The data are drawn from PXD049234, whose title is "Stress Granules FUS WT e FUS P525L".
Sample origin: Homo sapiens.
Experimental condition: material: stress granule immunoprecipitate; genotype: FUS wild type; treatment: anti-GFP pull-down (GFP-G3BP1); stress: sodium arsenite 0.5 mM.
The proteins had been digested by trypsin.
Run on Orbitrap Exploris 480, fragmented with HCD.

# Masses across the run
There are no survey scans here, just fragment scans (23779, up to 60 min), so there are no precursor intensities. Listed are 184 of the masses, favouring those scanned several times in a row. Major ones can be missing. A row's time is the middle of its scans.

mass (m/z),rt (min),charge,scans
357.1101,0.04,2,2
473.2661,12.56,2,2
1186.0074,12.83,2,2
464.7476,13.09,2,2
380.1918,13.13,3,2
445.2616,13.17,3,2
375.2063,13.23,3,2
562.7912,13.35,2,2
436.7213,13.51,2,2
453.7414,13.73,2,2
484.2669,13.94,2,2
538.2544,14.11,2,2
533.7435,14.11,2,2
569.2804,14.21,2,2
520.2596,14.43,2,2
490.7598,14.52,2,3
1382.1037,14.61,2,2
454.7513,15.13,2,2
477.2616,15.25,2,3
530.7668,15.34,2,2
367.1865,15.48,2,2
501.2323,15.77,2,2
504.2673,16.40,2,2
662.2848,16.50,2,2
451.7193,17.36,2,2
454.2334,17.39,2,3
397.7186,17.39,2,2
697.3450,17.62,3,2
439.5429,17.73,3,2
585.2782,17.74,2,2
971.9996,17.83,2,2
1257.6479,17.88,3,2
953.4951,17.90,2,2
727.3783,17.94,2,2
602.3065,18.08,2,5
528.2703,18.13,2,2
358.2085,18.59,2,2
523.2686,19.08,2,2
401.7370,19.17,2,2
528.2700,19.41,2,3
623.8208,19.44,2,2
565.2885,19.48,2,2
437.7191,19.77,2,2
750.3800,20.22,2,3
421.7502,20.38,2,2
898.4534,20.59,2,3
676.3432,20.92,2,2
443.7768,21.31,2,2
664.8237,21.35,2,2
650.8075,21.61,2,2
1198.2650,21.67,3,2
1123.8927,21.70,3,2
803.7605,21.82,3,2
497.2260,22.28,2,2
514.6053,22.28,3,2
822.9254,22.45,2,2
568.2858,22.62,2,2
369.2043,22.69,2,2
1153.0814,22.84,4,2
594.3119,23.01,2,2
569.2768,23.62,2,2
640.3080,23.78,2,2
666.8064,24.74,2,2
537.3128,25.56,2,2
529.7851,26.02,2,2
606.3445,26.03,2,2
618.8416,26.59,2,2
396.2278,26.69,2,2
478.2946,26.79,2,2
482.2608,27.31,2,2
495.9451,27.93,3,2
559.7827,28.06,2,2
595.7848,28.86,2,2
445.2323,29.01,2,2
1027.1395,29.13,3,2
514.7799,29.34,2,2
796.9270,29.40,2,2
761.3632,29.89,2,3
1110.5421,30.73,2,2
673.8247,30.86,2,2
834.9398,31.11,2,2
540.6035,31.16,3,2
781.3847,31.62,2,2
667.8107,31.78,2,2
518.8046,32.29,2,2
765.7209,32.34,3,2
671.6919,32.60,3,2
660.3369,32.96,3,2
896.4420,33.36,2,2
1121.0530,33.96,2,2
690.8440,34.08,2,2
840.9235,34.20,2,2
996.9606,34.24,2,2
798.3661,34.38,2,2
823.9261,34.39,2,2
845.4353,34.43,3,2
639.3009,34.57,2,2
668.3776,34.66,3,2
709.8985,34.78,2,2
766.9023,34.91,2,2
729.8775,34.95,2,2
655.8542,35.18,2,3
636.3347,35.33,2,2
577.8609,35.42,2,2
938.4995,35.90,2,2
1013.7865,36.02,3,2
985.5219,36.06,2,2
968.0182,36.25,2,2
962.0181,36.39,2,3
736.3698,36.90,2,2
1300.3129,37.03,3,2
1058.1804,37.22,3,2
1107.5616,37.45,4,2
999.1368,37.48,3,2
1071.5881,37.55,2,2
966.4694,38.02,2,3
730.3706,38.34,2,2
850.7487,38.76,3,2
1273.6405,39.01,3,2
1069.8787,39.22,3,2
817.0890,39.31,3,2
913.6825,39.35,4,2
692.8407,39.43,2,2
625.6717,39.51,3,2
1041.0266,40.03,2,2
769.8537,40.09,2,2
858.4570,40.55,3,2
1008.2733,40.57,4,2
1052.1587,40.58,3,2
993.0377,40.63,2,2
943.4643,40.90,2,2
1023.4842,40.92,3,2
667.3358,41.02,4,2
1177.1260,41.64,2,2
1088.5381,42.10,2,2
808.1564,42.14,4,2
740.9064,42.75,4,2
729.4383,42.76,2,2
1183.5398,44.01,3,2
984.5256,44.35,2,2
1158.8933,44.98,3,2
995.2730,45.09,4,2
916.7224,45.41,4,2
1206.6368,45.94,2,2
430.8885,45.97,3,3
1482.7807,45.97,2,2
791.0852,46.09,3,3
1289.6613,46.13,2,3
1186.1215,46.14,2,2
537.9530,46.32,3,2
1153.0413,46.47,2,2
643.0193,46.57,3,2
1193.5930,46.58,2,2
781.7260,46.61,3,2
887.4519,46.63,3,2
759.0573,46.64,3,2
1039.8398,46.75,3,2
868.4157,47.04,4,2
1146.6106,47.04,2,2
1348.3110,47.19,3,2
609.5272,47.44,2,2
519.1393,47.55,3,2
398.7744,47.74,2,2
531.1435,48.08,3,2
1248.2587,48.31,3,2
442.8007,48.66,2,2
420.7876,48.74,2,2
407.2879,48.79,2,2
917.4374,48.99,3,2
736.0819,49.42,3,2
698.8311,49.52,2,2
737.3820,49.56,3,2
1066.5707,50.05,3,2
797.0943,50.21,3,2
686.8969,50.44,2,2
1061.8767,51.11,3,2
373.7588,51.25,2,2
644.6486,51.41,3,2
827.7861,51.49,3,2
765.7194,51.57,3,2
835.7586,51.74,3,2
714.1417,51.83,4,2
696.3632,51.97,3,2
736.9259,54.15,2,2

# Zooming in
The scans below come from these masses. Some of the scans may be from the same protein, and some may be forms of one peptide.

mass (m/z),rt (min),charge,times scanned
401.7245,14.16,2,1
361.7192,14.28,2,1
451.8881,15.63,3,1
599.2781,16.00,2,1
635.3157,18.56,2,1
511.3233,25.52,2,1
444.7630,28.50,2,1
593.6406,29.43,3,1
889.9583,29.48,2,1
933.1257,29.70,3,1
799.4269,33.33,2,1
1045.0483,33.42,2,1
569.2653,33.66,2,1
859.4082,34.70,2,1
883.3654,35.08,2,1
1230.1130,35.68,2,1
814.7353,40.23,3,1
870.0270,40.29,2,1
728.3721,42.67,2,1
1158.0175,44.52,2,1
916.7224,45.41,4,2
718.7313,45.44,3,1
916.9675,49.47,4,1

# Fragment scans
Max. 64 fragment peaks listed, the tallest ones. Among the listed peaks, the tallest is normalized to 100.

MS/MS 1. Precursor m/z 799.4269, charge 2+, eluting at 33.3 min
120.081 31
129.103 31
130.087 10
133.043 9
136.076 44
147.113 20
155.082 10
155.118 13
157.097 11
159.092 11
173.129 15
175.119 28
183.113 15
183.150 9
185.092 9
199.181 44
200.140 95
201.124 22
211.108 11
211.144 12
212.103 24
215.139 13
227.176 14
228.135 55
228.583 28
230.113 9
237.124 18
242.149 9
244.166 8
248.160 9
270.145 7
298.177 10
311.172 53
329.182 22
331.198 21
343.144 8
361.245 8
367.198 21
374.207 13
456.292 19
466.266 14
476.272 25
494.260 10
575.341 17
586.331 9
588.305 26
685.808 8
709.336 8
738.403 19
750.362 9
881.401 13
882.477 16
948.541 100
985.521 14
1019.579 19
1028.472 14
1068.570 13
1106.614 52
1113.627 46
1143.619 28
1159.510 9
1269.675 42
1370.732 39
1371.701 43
Candidates:
* NLTYSAPLYVDITK	99%
Protein: DNA-directed RNA polymerase II subunit RPB2 (POLR2B, P30876)
Peak labels: 948.541 y8, 200.140 a2, 228.135 b2, 311.172 b3-H2O, 1106.614 y10, 136.076 Y immonium, 1269.675 y11, 1370.732 y12, 129.103 y1-H2O, 588.305 internal-PLYVD, 476.272 y4, 329.182 b3, 147.113 y1, 1019.579 y9, 738.403 y6, 575.341 y5, 466.266 y8-NH3²⁺, 374.207 internal-PLY, 215.139 internal-LT, 211.144 internal-PL, 211.108 b2-NH3, 130.087 y1-NH3, 183.150 internal-PL-CO, 248.160 y2, 361.245 y3
Probable co-eluting peptide: DIPNMFMDSAGSVSK/2 at m/z 799.86, with 750.362 y8, 881.401 y9, 1028.472 y10, 1159.510 y11

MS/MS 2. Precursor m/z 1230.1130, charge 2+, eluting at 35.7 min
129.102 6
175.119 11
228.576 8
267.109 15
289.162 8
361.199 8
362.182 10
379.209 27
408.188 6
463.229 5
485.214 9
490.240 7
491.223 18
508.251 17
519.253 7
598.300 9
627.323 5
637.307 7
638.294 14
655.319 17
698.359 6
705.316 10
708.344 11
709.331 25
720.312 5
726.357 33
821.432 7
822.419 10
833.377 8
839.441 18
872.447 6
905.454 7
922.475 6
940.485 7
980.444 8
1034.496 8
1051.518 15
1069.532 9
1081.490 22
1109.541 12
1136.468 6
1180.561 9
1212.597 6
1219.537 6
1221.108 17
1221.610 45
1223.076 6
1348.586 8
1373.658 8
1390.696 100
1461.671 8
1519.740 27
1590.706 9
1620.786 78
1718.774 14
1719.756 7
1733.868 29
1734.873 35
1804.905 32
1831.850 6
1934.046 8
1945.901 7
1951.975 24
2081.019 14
Candidates:
* QLHEFAITEPLVTFQGETENR	99%
Protein: Centrosomal protein of 55 kDa (CEP55, Q53EZ4)
Peak labels: 1390.696 y12, 1620.786 y14, 1221.610 precursor-NH3²⁺, 1734.873 y15+i, 726.357 b6, 1804.905 y16, 1733.868 y15, 1519.740 y13, 379.209 b3, 709.331 b6-NH3, 1951.975 y17, 1081.490 y9, 491.223 b4-NH3, 839.441 b7, 655.319 b5, 508.251 b4, 1221.108 precursor-H2O²⁺, 1051.518 b9-H2O, 267.109 internal-HE, 638.294 b5-NH3, 2081.019 y18, 1109.541 y19²⁺, 708.344 b6-H2O, 175.119 y1, 822.419 b7-NH3, 705.316 y6, 362.182 b3-NH3, 1069.532 b9, 1180.561 y10, 485.214 internal-HEFA, 833.377 y7, 361.199 b3-H2O, 1373.658 y12-NH3, 980.444 y8, 289.162 y2, 519.253 y4, 821.432 b7-H2O, 940.485 b8, 490.240 b4-H2O, 637.307 b5-H2O, 922.475 b8-H2O, 698.359 a6, 627.323 a5

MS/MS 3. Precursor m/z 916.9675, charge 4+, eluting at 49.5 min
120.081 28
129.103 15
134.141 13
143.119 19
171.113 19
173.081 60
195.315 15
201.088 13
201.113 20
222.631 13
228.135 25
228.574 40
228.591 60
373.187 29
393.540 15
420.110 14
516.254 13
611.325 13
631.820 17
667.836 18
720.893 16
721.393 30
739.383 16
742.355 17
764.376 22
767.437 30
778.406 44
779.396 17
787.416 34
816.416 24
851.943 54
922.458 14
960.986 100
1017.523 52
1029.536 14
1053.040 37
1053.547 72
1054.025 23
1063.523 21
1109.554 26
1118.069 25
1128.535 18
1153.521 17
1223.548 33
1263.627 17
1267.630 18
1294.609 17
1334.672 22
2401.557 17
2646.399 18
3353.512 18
Candidates:
* GIGTVTFEQSIEAVQAISMFN[Deamidated]GQLLFDRPMHVK	90%
Protein: Heterogeneous nuclear ribonucleoprotein M (HNRNPM, P52272)
Peak labels: 960.986 y16²⁺, 1053.547 y18²⁺+i, 851.943 y14²⁺, 1017.523 y17²⁺, 778.406 y13²⁺, 1053.040 y18²⁺, 767.437 y6, 120.081 F immonium, 228.135 b3, 171.113 b2, 143.119 a2, 720.893 y12²⁺, 129.103 y1-H2O, 1029.536 y8, 611.325 y5

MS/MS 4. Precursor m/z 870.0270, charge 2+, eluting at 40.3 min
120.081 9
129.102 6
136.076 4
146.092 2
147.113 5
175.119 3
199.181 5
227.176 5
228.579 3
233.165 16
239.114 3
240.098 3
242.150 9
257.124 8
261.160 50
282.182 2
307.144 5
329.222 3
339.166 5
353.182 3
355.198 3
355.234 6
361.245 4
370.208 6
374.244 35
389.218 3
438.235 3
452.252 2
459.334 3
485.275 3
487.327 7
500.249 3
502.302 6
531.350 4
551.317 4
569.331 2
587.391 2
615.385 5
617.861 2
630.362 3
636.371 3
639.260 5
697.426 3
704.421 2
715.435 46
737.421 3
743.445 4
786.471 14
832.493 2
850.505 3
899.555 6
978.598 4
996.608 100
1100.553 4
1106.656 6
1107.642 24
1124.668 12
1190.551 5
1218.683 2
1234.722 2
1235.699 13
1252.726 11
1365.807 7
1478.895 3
Candidates:
* LFLLQQPLAPSGLTLK	99%
Protein: Rhomboid domain-containing protein 2 (RHBDD2, Q6NTF9)
Peak labels: 996.608 y10, 261.160 b2, 715.435 y7, 374.244 b3, 1107.642 y11-NH3, 233.165 a2, 786.471 y8, 1235.699 y12-NH3, 1124.668 y11, 1252.726 y12, 120.081 F immonium, 242.150 internal-LQ, 257.124 internal-QQ, 487.327 b4, 1365.807 y13, 355.234 internal-LLQ, 1106.656 y11-H2O, 129.102 y1-H2O, 899.555 y9, 502.302 internal-FLLQ, 370.208 internal-LQQ, 227.176 internal-LL, 147.113 y1, 615.385 b5, 199.181 internal-LL-CO, 978.598 y10-H2O, 361.245 y3, 531.350 y5, 743.445 b6, 697.426 y7-H2O, 355.198 internal-PSGL, 459.334 a4, 1478.895 y14, 617.861 y12-H2O²⁺, 1234.722 y12-H2O, 587.391 a5, 569.331 internal-PSGLTL, 282.182 internal-PLA

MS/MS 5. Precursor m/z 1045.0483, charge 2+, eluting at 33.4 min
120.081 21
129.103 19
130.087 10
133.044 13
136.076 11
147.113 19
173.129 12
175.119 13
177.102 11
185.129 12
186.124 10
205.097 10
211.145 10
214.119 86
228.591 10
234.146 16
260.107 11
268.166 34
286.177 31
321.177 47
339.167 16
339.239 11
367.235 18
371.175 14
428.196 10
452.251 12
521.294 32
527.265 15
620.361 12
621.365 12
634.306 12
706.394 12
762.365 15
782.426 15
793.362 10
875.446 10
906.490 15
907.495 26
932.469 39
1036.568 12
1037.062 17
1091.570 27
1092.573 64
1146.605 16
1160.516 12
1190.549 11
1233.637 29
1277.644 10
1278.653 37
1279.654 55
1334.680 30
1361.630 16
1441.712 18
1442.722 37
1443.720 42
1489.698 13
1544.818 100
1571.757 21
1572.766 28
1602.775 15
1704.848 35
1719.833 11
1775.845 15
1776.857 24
Candidates:
* LATVC[Carbamidomethyl]PLTSTLGLQTAEDAK	99%
Protein: Centrosomal protein of 97 kDa (CEP97, Q8IW35)
Peak labels: 1544.818 y15, 932.469 y9, 1704.848 y16, 268.166 b3-H2O, 286.177 b3, 1334.680 y13, 1233.637 y12, 147.113 y1, 129.103 y1-H2O, 367.235 b4-H2O, 1146.605 y11, 527.265 b5-H2O, 762.365 y7, 371.175 internal-C[Carbamidomethyl]PL, 133.044 C(cam) immonium, 634.306 y6, 185.129 b2, 875.446 y8, 130.087 y1-NH3

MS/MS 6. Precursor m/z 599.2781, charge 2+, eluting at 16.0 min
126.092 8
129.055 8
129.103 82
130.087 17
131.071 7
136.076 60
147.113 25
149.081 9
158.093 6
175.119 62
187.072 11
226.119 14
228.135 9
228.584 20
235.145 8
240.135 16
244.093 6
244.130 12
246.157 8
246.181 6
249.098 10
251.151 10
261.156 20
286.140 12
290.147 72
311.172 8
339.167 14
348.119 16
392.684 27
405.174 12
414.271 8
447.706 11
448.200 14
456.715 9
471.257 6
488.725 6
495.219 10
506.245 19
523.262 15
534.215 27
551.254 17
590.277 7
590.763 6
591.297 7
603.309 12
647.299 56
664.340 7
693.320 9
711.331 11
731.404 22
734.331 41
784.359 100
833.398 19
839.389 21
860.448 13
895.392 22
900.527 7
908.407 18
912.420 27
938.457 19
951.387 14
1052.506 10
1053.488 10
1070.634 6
Candidates:
* ADVQHLEDDR	99%
Protein: Centrosomal protein of 55 kDa (CEP55, Q53EZ4)
Peak labels: 784.359 y6, 290.147 y2, 175.119 y1, 647.299 y5, 392.684 y6²⁺, 534.215 y4, 912.420 y7, 895.392 y7-NH3, 506.245 y8²⁺, 908.407 b8, 551.254 b5, 523.262 a5, 448.200 y7-NH3²⁺, 286.140 b3, 405.174 y3, 447.706 y7-H2O²⁺, 187.072 b2, 495.219 internal-HLED, 251.151 internal-HL, 228.135 internal-VQ, 456.715 y7²⁺, 590.277 precursor-H2O²⁺, 664.340 b6, 590.763 precursor-NH3²⁺, 158.093 y1-NH3

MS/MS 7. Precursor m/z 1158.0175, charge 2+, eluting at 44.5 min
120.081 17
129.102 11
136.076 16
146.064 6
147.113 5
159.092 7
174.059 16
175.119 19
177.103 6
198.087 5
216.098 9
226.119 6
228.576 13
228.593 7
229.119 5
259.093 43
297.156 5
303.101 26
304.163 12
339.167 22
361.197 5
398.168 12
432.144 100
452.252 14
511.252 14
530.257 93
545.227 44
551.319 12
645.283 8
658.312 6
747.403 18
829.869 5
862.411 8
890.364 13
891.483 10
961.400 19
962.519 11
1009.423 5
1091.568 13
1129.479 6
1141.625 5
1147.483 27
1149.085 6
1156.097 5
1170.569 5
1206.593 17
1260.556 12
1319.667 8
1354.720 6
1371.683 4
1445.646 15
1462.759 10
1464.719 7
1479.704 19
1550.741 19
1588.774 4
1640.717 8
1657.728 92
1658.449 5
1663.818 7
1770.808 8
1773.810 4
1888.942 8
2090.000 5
Candidates:
* [Acetyl]-MEELLPDGQIWANMDPEER	99%
Protein: Centriolar and ciliogenesis-associated protein HYLS1 (HYLS1, Q96M11)
Peak labels: 432.144 b3, 530.257 y4, 1657.728 y14, 545.227 b4, 259.093 internal-EE, 1147.483 y9, 303.101 b2, 961.400 y8, 175.119 y1, 174.059 b1, 1445.646 y12, 511.252 internal-PDGQI, 890.364 y7, 398.168 internal-PDGQ, 1260.556 y10, 304.163 y2, 645.283 y5, 1770.808 y15, 159.092 W immonium, 1129.479 y9-H2O, 658.312 b5, 146.064 a1

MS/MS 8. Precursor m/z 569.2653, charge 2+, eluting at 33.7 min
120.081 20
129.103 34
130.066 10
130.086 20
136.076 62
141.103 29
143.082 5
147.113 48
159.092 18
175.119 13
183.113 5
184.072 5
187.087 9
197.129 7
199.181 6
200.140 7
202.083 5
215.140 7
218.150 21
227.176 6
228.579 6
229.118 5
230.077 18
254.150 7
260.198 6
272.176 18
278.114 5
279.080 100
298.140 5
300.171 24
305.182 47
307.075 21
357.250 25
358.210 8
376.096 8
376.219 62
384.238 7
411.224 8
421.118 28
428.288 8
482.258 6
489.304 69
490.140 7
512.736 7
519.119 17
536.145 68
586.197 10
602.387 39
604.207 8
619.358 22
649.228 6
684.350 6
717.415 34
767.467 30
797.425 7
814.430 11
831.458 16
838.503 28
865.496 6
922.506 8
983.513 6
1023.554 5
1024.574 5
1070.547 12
Candidates:
* C[Pyro-carbamidomethyl]YNDLLASAK	75%
Protein: Centrosomal protein of 55 kDa (CEP55, Q53EZ4), if the peptide is right
Peak labels: 279.080 a2, 489.304 y5, 536.145 b4, 376.219 y4, 136.076 Y immonium, 147.113 y1, 305.182 y3, 602.387 y6, 717.415 y7, 129.103 y1-H2O, 421.118 b3, 218.150 y2, 307.075 b2, 130.086 y1-NH3, 230.077 internal-ND, 519.119 b4-NH3, 831.458 y8, 814.430 y8-NH3, 358.210 y4-H2O, 200.140 y2-H2O, 199.181 internal-LL-CO, 649.228 b5, 227.176 internal-LL, 202.083 internal-ND-CO, 229.118 internal-DL, 278.114 internal-YN

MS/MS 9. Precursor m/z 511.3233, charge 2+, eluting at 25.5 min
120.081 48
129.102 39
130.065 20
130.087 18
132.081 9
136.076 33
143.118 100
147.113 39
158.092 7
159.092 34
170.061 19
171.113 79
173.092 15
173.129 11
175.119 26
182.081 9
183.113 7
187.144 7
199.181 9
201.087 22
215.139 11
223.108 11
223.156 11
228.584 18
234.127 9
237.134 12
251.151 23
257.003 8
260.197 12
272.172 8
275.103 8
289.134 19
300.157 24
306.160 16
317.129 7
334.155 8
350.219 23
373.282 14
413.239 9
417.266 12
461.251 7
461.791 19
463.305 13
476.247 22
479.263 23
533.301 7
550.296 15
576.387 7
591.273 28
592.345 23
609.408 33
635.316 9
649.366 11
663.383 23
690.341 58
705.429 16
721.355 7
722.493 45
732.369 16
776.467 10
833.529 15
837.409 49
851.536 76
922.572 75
Candidates:
* VAELVHILK	99%
Protein: Probable ATP-dependent RNA helicase DDX28 (DDX28, Q9NUL7)
Peak labels: 143.118 a2, 171.113 b2, 851.536 y7, 922.572 y8, 722.493 y6, 129.102 y1-H2O, 147.113 y1, 609.408 y5, 300.157 b3, 350.219 internal-LVH, 479.263 internal-ELVH, 251.151 internal-HI, 201.087 internal-AE, 461.791 y8²⁺, 130.087 y1-NH3, 833.529 y7-H2O, 173.092 internal-AE-CO, 373.282 y3, 463.305 internal-LVHI, 260.197 y2, 237.134 internal-VH, 417.266 y7-H2O²⁺, 223.156 internal-HI-CO, 649.366 b6, 413.239 b4

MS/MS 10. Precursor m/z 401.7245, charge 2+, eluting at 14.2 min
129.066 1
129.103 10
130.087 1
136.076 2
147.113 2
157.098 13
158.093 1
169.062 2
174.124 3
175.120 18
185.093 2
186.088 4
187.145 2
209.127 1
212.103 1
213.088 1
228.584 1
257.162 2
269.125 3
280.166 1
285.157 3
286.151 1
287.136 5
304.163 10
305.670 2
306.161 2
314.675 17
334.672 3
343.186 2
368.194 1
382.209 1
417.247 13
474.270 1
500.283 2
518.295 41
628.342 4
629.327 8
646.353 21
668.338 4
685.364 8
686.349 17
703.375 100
Candidates:
* VGQTIER	99%
Protein: Heterogeneous nuclear ribonucleoprotein M (HNRNPM, P52272)
Peak labels: 703.375 y6, 518.295 y4, 646.353 y5, 175.120 y1, 686.349 y6-NH3, 314.675 y5-H2O²⁺, 417.247 y3, 157.098 b2, 304.163 y2, 129.103 a2, 685.364 y6-H2O, 629.327 y5-NH3, 287.136 y2-NH3, 186.088 internal-GQ, 285.157 b3, 343.186 y6-H2O²⁺, 500.283 y4-H2O, 257.162 a3, 286.151 y2-H2O, 158.093 y1-NH3, 368.194 b4-H2O

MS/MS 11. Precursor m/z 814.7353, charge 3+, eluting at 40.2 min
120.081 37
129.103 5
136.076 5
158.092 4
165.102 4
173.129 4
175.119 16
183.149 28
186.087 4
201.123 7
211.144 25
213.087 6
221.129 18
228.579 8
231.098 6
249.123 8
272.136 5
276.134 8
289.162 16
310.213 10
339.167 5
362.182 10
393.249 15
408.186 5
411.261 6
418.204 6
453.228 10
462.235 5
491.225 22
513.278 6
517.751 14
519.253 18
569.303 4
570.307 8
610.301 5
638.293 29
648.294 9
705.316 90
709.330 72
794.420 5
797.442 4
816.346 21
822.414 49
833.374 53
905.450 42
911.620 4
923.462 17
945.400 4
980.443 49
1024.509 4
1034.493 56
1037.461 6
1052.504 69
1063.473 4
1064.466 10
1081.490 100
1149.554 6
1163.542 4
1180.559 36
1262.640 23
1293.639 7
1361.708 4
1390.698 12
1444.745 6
Relative to scan 2, this peptide measures about 17.03 Da lighter. The peaks in common include scan 2's y2, y4, y6, y7, y8, y9, y10 and y12. Moved by the same mass: scan 2's b3 to 362.182, b4 to 491.225, b5 to 638.293, b6 to 709.330, b7 to 822.414.
Candidates:
* [Gln->pyro-Glu]-QLHEFAITEPLVTFQGETENR	99%
Protein: Centrosomal protein of 55 kDa (CEP55, Q53EZ4)
Peak labels: 1081.490 y9, 705.316 y6, 709.330 b6, 1052.504 b9, 1034.493 b9-H2O, 833.374 y7, 822.414 b7, 980.443 y8, 905.450 b8-H2O, 120.081 F immonium, 1180.559 y10, 638.293 b5, 183.149 internal-PL-CO, 211.144 internal-PL, 1262.640 b11, 491.225 b4, 816.346 y7-NH3, 221.129 internal-TF-CO, 519.253 y4, 923.462 b8, 175.119 y1, 289.162 y2, 517.751 b9-H2O²⁺, 1390.698 y12, 1064.466 y9-NH3, 362.182 b3, 453.228 b8-H2O²⁺, 310.213 internal-PLV, 648.294 y5, 276.134 internal-FQ, 249.123 internal-TF, 1293.639 y11, 201.123 internal-VT, 418.204 y3, 411.261 internal-PLVT, 1149.554 b10, 1444.745 b13-H2O, 213.087 internal-TE-H2O, 231.098 internal-TE, 794.420 a7, 462.235 b8²⁺, 610.301 a5, 408.186 y7-H2O²⁺, 272.136 y2-NH3, 186.087 internal-QG, 158.092 y1-NH3, 1024.509 a9, 173.129 internal-VT-CO, 1063.473 y9-H2O, 1163.542 y10-NH3, 1361.708 b12

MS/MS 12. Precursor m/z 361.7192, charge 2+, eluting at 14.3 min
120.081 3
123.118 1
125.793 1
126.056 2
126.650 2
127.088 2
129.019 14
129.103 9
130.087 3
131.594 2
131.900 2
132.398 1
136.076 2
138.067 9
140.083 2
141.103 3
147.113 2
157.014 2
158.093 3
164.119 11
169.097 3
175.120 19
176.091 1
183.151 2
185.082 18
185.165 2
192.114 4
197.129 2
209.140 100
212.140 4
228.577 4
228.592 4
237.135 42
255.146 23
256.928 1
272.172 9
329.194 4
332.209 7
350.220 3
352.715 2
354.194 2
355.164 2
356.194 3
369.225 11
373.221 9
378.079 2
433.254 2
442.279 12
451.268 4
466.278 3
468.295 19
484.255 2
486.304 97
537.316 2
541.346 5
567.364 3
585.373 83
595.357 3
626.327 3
Candidates:
* HPGKGVK	65%
Protein: Transcription factor E2F1 (E2F1, Q01094), if the peptide is right
Peak labels: 585.373 y6, 129.103 y1-H2O, 130.087 y1-NH3, 352.715 precursor-H2O²⁺, 147.113 y1

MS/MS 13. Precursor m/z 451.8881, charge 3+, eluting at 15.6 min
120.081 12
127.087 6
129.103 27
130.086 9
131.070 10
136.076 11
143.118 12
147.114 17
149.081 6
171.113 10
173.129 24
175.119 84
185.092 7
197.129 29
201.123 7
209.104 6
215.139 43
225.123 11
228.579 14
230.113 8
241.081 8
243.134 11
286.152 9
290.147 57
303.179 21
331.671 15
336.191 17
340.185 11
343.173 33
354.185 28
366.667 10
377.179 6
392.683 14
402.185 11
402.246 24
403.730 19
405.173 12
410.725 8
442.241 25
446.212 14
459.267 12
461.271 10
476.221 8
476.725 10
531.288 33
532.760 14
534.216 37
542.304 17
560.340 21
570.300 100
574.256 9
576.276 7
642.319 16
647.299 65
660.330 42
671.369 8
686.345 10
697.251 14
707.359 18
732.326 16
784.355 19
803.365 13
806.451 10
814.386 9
Against scan 6, this peptide measures about 156.10 Da heavier. The peaks in common include that scan's y1, y2, y3, y4, y5, y6 and y6²⁺. Shifted by that mass: scan 6's b2 to 343.173 (b3 here), b3 to 442.241 (b4 here), b5 to 707.359 (b6 here).
Candidates:
* RADVQHLEDDR	99%
Protein: Centrosomal protein of 55 kDa (CEP55, Q53EZ4)
Peak labels: 570.300 b5, 175.119 y1, 647.299 y5, 290.147 y2, 215.139 internal-LE-CO, 534.216 y4, 343.173 b3, 354.185 b6²⁺, 442.241 b4, 784.355 y6, 707.359 b6, 542.304 a5, 532.760 b9²⁺, 392.683 y6²⁺, 446.212 precursor-NH3³⁺, 405.173 y3, 225.123 internal-LE-H2O, 243.134 internal-LE, 410.725 b7²⁺

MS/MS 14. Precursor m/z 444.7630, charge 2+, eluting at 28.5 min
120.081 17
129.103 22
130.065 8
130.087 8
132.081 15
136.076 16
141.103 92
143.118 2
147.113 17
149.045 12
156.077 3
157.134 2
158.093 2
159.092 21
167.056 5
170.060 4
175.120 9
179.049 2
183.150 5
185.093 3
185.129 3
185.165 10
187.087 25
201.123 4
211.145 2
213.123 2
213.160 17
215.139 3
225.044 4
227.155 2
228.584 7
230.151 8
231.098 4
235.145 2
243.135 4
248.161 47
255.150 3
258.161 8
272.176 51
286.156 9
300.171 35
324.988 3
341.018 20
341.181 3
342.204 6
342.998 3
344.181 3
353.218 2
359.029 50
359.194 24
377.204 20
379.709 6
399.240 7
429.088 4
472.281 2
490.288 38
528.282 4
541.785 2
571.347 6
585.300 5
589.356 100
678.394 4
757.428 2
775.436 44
Candidates:
* LWVLETK	99%
Protein: WD repeat-containing protein 43 (WDR43, Q15061)
Peak labels: 589.356 y5, 272.176 a2, 248.161 y2, 775.436 y6, 490.288 y4, 300.171 b2, 359.194 y3-H2O, 129.103 y1-H2O, 159.092 W immonium, 377.204 y3, 213.160 internal-VL, 147.113 y1, 185.165 internal-VL-CO, 286.156 internal-WV, 230.151 y2-H2O, 258.161 internal-WV-CO, 130.087 y1-NH3, 399.240 b3, 571.347 y5-H2O, 342.204 internal-VLE, 379.709 y6-NH3²⁺, 243.135 internal-LE, 528.282 internal-WVLE, 231.098 internal-ET, 344.181 internal-LET, 215.139 internal-LE-CO, 472.281 y4-H2O, 757.428 y6-H2O

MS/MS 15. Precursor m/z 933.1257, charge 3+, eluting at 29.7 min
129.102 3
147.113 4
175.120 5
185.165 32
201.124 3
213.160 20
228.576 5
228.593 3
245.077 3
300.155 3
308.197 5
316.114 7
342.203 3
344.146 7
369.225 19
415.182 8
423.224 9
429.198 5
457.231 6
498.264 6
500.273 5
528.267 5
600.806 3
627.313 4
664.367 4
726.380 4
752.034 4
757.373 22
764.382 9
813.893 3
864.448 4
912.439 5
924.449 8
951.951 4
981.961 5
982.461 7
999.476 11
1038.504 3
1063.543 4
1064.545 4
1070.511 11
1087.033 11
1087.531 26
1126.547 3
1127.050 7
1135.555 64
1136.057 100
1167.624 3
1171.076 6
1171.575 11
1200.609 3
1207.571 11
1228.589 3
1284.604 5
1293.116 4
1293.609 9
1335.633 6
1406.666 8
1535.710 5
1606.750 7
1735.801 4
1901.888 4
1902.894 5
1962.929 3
Candidates:
* IVEDAPPIDLQAEAQHASGEVEEPPR	99%
Protein: DNA-directed RNA polymerase II subunit RPB2 (POLR2B, P30876)
Peak labels: 1136.057 y21²⁺+i, 1135.555 y21²⁺, 185.165 a2, 1087.531 y20²⁺+i, 213.160 b2, 369.225 y3, 1087.033 y20²⁺, 999.476 y9, 1207.571 y11, 1171.575 y22²⁺+i, 1070.511 y10, 1293.609 y24²⁺+i, 423.224 internal-PPID, 415.182 internal-VEDA, 924.449 y17²⁺, 1406.666 y13, 344.146 internal-VED, 1127.050 y21-NH3²⁺, 982.461 y18²⁺+i, 316.114 internal-EDA, 1606.750 y15, 457.231 b4, 1171.076 y22²⁺, 1335.633 y12, 498.264 y4, 912.439 y8, 500.273 a5, 981.961 y18²⁺, 1284.604 y24-NH3²⁺, 528.267 b5, 175.120 y1, 1535.710 y14, 308.197 internal-PPI, 726.380 y6, 1293.116 y24²⁺, 664.367 internal-PPIDLQ, 627.313 y5, 245.077 internal-ED, 1038.504 y19²⁺, 1228.589 y23²⁺, 1126.547 y21-H2O²⁺, 1962.929 y18, 342.203 b3

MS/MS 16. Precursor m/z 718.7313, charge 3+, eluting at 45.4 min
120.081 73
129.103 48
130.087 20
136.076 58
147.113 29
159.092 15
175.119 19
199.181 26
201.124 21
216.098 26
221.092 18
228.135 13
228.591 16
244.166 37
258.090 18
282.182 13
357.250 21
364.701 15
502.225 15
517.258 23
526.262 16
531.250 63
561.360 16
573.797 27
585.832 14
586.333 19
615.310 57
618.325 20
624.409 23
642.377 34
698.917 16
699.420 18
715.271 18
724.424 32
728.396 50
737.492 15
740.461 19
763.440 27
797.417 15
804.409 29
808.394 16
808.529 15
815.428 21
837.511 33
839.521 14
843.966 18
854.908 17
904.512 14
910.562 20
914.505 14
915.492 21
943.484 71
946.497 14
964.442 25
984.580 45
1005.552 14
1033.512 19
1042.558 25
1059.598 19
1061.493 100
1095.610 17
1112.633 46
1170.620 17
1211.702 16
Candidates:
* RSEELLSQVQFLYTSLLK	99%
Protein: Centrosomal protein of 55 kDa (CEP55, Q53EZ4)
Peak labels: 120.081 F immonium, 943.484 b8, 136.076 Y immonium, 615.310 b5, 728.396 b6, 129.103 y1-H2O, 1112.633 y9, 984.580 y8, 837.511 y7, 724.424 y6, 147.113 y1, 1042.558 b9, 815.428 b7, 915.492 a8, 130.087 y1-NH3, 1170.620 b10, 1095.610 y9-NH3, 561.360 y5, 1211.702 y10, 502.225 b4, 364.701 b6²⁺, 797.417 b13²⁺

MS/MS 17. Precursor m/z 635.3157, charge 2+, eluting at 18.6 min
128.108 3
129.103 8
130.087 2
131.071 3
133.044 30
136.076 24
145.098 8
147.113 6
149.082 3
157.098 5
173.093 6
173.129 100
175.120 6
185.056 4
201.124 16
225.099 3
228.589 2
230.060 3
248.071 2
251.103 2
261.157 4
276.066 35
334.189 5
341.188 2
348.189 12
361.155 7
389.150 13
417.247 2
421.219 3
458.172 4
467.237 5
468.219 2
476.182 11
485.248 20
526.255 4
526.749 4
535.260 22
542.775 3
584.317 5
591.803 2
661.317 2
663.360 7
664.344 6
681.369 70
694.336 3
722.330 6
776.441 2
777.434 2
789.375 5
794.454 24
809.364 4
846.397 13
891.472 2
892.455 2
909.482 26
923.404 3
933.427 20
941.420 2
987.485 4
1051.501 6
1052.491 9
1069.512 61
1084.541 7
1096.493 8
Candidates:
* SIC[Carbamidomethyl]DLPVHSNK	99%
Protein: Matrin-3 (MATR3, P43243)
Peak labels: 173.129 a2, 681.369 y6, 1069.512 y9, 276.066 internal-C[Carbamidomethyl]D, 133.044 C(cam) immonium, 909.482 y8, 794.454 y7, 535.260 y9²⁺, 485.248 y4, 201.124 b2, 389.150 internal-IC[Carbamidomethyl]D, 348.189 y3, 476.182 b4, 1052.491 y9-NH3, 129.103 y1-H2O, 361.155 b3, 663.360 y6-H2O, 1051.501 y9-H2O, 147.113 y1, 664.344 y6-NH3, 334.189 internal-PVH, 467.237 y4-H2O, 584.317 y5, 458.172 b4-H2O, 526.749 y9-NH3²⁺, 261.157 y2, 526.255 y9-H2O²⁺, 225.099 internal-HS, 421.219 internal-PVHS, 892.455 y8-NH3, 248.071 internal-C[Carbamidomethyl]D-CO, 130.087 y1-NH3, 777.434 y7-NH3, 776.441 y7-H2O, 341.188 y6²⁺, 891.472 y8-H2O, 591.803 y10²⁺, 468.219 y4-NH3

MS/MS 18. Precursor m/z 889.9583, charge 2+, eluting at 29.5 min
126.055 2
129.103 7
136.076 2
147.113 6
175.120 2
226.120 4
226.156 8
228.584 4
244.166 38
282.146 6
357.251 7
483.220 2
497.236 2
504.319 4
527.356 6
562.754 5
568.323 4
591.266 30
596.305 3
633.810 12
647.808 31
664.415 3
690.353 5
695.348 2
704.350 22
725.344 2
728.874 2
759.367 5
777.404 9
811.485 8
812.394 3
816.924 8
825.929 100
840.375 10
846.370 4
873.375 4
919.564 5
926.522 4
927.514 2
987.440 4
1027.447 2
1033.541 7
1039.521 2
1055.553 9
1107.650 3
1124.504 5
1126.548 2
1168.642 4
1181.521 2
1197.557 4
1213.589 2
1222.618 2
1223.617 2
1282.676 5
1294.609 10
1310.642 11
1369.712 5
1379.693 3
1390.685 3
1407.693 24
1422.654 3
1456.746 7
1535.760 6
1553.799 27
Candidates:
* GAPPSSNIEDFHGLLPK	99%
Protein: Matrin-3 (MATR3, P43243)
Peak labels: 825.929 y15²⁺, 244.166 y2, 1553.799 y14, 777.404 y14²⁺, 1055.553 y9, 811.485 y7, 226.156 y2-H2O, 816.924 y15-H2O²⁺, 1456.746 y13, 357.251 y3, 129.103 y1-H2O, 527.356 y5, 282.146 internal-PPS, 147.113 y1, 1535.760 b15, 1369.712 y12, 1282.676 y11, 1168.642 y10, 226.120 b3, 664.415 y6, 596.305 internal-PPSSNI, 483.220 internal-PPSSN, 497.236 b6, 728.874 y13²⁺

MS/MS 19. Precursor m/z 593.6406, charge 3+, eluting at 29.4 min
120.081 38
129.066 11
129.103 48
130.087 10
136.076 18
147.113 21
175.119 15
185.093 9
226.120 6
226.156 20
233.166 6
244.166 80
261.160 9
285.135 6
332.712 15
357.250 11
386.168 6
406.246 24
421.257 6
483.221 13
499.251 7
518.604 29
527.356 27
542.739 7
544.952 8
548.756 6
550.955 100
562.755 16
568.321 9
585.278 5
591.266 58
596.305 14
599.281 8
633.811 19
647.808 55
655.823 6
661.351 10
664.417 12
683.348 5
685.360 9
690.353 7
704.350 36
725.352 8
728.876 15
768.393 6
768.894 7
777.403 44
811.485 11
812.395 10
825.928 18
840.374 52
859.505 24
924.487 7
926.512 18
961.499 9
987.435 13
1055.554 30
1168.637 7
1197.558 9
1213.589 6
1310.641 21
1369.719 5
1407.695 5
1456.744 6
Same neutral mass as scan 18, at another charge and at about the same time. Recurring here: scan 18's y7, y9, y10, y12, y13, y13²⁺, y14²⁺ and y15²⁺.
Candidates:
* GAPPSSNIEDFHGLLPK	99%
Protein: Matrin-3 (MATR3, P43243)
Peak labels: 550.955 y15³⁺, 244.166 y2, 129.103 y1-H2O, 777.403 y14²⁺, 120.081 F immonium, 1055.554 y9, 518.604 y14³⁺, 527.356 y5, 406.246 y7²⁺, 147.113 y1, 226.156 y2-H2O, 926.512 y8, 825.928 y15²⁺, 332.712 y6²⁺, 728.876 y13²⁺, 596.305 internal-PPSSNI, 483.221 internal-PPSSN, 664.417 y6, 129.066 b2, 357.250 y3, 811.485 y7, 130.087 y1-NH3, 685.360 y12²⁺, 1168.637 y10, 499.251 internal-PSSNI, 768.894 y14-NH3²⁺, 421.257 internal-HGLL, 386.168 internal-PSSN, 226.120 b3, 1456.744 y13, 1369.719 y12

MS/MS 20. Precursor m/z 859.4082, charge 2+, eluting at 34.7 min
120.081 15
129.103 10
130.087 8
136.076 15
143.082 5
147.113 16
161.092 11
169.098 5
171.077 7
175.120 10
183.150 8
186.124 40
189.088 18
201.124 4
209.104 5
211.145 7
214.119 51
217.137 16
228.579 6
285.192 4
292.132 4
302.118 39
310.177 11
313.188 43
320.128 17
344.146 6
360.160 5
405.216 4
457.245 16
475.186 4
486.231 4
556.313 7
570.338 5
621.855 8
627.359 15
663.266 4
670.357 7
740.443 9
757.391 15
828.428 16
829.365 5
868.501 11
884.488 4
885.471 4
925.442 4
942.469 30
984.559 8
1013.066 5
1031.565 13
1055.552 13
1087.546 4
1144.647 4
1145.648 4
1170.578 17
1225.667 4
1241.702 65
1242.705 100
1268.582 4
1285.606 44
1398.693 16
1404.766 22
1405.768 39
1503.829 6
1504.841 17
Candidates:
* TSMIDDLNASNVFYK	99%
Protein: Cilium assembly protein DZIP1 (DZIP1, Q86YF9)
Peak labels: 1285.606 y11, 302.118 b3-H2O, 942.469 y8, 189.088 b2, 1170.578 y10, 320.128 b3, 828.428 y7, 1398.693 y12, 457.245 y3, 147.113 y1, 136.076 Y immonium, 757.391 y6, 120.081 F immonium, 1055.552 y9, 310.177 y2, 161.092 a2, 129.103 y1-H2O, 130.087 y1-NH3, 670.357 y5, 556.313 y4, 171.077 b2-H2O, 344.146 internal-IDD, 360.160 internal-MID, 292.132 a3, 1268.582 y11-NH3, 475.186 internal-MIDD, 663.266 b6, 925.442 y8-NH3

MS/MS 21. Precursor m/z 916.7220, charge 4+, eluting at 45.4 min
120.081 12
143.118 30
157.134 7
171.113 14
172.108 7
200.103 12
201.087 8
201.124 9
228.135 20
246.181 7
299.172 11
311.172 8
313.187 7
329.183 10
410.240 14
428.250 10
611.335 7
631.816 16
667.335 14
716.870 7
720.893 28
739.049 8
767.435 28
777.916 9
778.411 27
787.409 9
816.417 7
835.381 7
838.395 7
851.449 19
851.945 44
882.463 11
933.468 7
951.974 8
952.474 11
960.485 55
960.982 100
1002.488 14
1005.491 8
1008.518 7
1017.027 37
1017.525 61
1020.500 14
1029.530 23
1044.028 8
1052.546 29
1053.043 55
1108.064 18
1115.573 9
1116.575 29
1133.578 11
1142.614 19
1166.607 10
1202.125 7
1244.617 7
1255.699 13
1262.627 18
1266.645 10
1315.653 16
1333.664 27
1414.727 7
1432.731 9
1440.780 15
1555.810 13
Relative to scan 3, the neutral mass is about 0.98 Da lighter. Recurring here: that scan's b2, b3, y5, y6, y8 and y12²⁺. Shifted by that mass, divided by the ion's charge: scan 3's y13²⁺ to 777.916, y14²⁺ to 851.449, y16²⁺ to 960.485, y17²⁺ to 1017.027, y18²⁺ to 1052.546.
Candidates:
* GIGTVTFEQSIEAVQAISMFNGQLLFDRPMHVK	99%
Protein: Heterogeneous nuclear ribonucleoprotein M (HNRNPM, P52272)
Peak labels: 960.982 y16²⁺+i, 1017.525 y17²⁺+i, 960.485 y16²⁺, 1053.043 y18²⁺+i, 1017.027 y17²⁺, 143.118 a2, 1116.575 y19²⁺, 1052.546 y18²⁺, 767.435 y6, 720.893 y12²⁺, 1333.664 b13, 1029.530 y8, 228.135 b3, 1142.614 y9, 851.449 y14²⁺, 1108.064 y19-NH3²⁺, 1262.627 b12, 1315.653 b13-H2O, 1440.780 y12, 410.240 b5-H2O, 1002.488 b10-H2O, 1020.500 b10, 171.113 b2, 1255.699 y10, 200.103 internal-QA, 120.081 F immonium, 952.474 y16-NH3²⁺+i, 882.463 y7, 299.172 internal-AVQ, 1133.578 b11, 329.183 b4, 428.250 b5, 777.916 y13²⁺, 1115.573 b11-H2O, 201.124 internal-TV, 1432.731 b14, 311.172 b4-H2O, 1044.028 y18-NH3²⁺, 951.974 y16-NH3²⁺, 201.087 internal-EA, 933.468 b9, 611.335 y5, 172.108 internal-QA-CO, 1244.617 b12-H2O, 246.181 y2, 313.187 internal-QAI, 1008.518 y17-NH3²⁺, 1414.727 b14-H2O

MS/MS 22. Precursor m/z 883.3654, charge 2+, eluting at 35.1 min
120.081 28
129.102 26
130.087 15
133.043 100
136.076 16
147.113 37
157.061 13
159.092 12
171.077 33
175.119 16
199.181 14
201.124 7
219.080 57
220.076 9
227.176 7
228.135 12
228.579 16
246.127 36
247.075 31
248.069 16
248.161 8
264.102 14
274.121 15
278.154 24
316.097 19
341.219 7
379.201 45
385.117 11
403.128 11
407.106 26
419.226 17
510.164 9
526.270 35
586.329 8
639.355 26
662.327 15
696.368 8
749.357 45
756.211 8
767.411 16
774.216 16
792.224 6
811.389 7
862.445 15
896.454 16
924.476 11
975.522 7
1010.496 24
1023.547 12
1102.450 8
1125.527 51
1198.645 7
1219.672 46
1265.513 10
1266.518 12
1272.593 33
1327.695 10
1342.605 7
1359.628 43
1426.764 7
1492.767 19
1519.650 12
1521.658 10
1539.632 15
Candidates:
* DMC[Carbamidomethyl]SFDNEQLFTMK	99%
Protein: Protein kinase C iota type (PRKCI, P41743)
Peak labels: 133.043 C(cam) immonium, 219.080 a2, 1125.527 y9, 379.201 y3, 1359.628 y11, 147.113 y1, 526.270 y4, 1272.593 y10, 247.075 b2, 120.081 F immonium, 407.106 b3, 639.355 y5, 129.102 y1-H2O, 278.154 y2, 1010.496 y8, 767.411 y6, 896.454 y7, 248.069 internal-C[Carbamidomethyl]S, 130.087 y1-NH3, 1519.650 y12, 220.076 internal-C[Carbamidomethyl]S-CO, 510.164 internal-C[Carbamidomethyl]SFD, 1342.605 y11-NH3

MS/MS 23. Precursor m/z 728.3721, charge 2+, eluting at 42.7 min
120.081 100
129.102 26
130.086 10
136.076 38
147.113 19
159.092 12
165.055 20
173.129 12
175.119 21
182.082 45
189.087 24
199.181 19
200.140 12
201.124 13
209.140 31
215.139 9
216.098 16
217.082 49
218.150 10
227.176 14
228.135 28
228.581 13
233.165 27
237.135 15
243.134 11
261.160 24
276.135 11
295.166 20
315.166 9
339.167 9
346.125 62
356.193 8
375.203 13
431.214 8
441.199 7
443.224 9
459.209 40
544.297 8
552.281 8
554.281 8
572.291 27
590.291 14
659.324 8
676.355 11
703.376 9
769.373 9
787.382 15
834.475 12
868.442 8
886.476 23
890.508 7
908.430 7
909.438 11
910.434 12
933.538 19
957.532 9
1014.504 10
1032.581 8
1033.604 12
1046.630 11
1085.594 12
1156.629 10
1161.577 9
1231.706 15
Candidates:
* SEELLSQVQFLY	99%
Protein: Centrosomal protein of 55 kDa (CEP55, Q53EZ4)
Peak labels: 120.081 F immonium, 346.125 b3, 217.082 b2, 182.082 y1, 459.209 b4, 136.076 Y immonium, 228.135 internal-QV, 572.291 b5, 233.165 internal-FL-CO, 189.087 a2, 261.160 internal-FL, 295.166 y2, 199.181 internal-LL-CO, 216.098 internal-SQ, 787.382 b7, 227.176 internal-LL, 201.124 internal-LS, 375.203 internal-VQF, 200.140 internal-QV-CO, 173.129 internal-LS-CO, 276.135 internal-QF, 243.134 internal-EL, 1014.504 b9, 1161.577 b10, 315.166 internal-SQV, 769.373 b7-H2O, 443.224 internal-SQVQ, 215.139 internal-EL-CO, 868.442 b8-H2O, 544.297 a5, 431.214 a4, 659.324 b6, 356.193 internal-QVQ, 552.281 y4-H2O, 554.281 b5-H2O, 441.199 b4-H2O

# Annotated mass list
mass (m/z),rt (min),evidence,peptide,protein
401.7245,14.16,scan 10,VGQTIER,HNRNPM
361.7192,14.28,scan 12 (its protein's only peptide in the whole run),HPGKGVK (uncertain),"E2F1, if the peptide is right (rests on one peptide)"
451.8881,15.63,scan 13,RADVQHLEDDR,CEP55
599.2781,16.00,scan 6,ADVQHLEDDR,CEP55
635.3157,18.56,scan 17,SIC[Carbamidomethyl]DLPVHSNK,MATR3
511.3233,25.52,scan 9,VAELVHILK,DDX28
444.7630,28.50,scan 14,LWVLETK,WDR43
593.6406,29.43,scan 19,GAPPSSNIEDFHGLLPK,MATR3
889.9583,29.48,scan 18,GAPPSSNIEDFHGLLPK,MATR3
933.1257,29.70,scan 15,IVEDAPPIDLQAEAQHASGEVEEPPR,POLR2B
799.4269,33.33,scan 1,NLTYSAPLYVDITK,POLR2B
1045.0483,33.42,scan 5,LATVC[Carbamidomethyl]PLTSTLGLQTAEDAK,CEP97
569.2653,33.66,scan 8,C[Pyro-carbamidomethyl]YNDLLASAK (uncertain),"CEP55, if the peptide is right"
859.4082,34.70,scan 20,TSMIDDLNASNVFYK,DZIP1
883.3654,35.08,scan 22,DMC[Carbamidomethyl]SFDNEQLFTMK,PRKCI
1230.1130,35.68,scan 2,QLHEFAITEPLVTFQGETENR,CEP55
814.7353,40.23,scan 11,[Gln->pyro-Glu]-QLHEFAITEPLVTFQGETENR,CEP55
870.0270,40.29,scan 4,LFLLQQPLAPSGLTLK,RHBDD2
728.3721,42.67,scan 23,SEELLSQVQFLY,CEP55
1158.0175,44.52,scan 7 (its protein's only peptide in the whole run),[Acetyl]-MEELLPDGQIWANMDPEER,HYLS1 (rests on one peptide)
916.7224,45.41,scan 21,GIGTVTFEQSIEAVQAISMFNGQLLFDRPMHVK,HNRNPM
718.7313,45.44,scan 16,RSEELLSQVQFLYTSLLK,CEP55
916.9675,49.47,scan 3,GIGTVTFEQSIEAVQAISMFN[Deamidated]GQLLFDRPMHVK,HNRNPM

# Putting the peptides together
- Scans 1 and 15: 2 peptides of DNA-directed RNA polymerase II subunit RPB2 (POLR2B, P30876). These scans cover residues 58-83 and 117-130 of its 1174 residues.
- Scans 2, 6, 11, 13, 16 and 23: 5 peptides of Centrosomal protein of 55 kDa (CEP55, Q53EZ4). These scans cover residues 288-298, 324-341 and 399-419 of its 464 residues. Scan 8 may belong here too.
- Scans 3, 10 and 21: 2 peptides of Heterogeneous nuclear ribonucleoprotein M (HNRNPM, P52272). These scans cover residues 245-277 and 504-510 of its 730 residues.
- Scans 17, 18 and 19: 2 peptides of Matrin-3 (MATR3, P43243). These scans cover residues 271-287 and 294-304 of its 847 residues.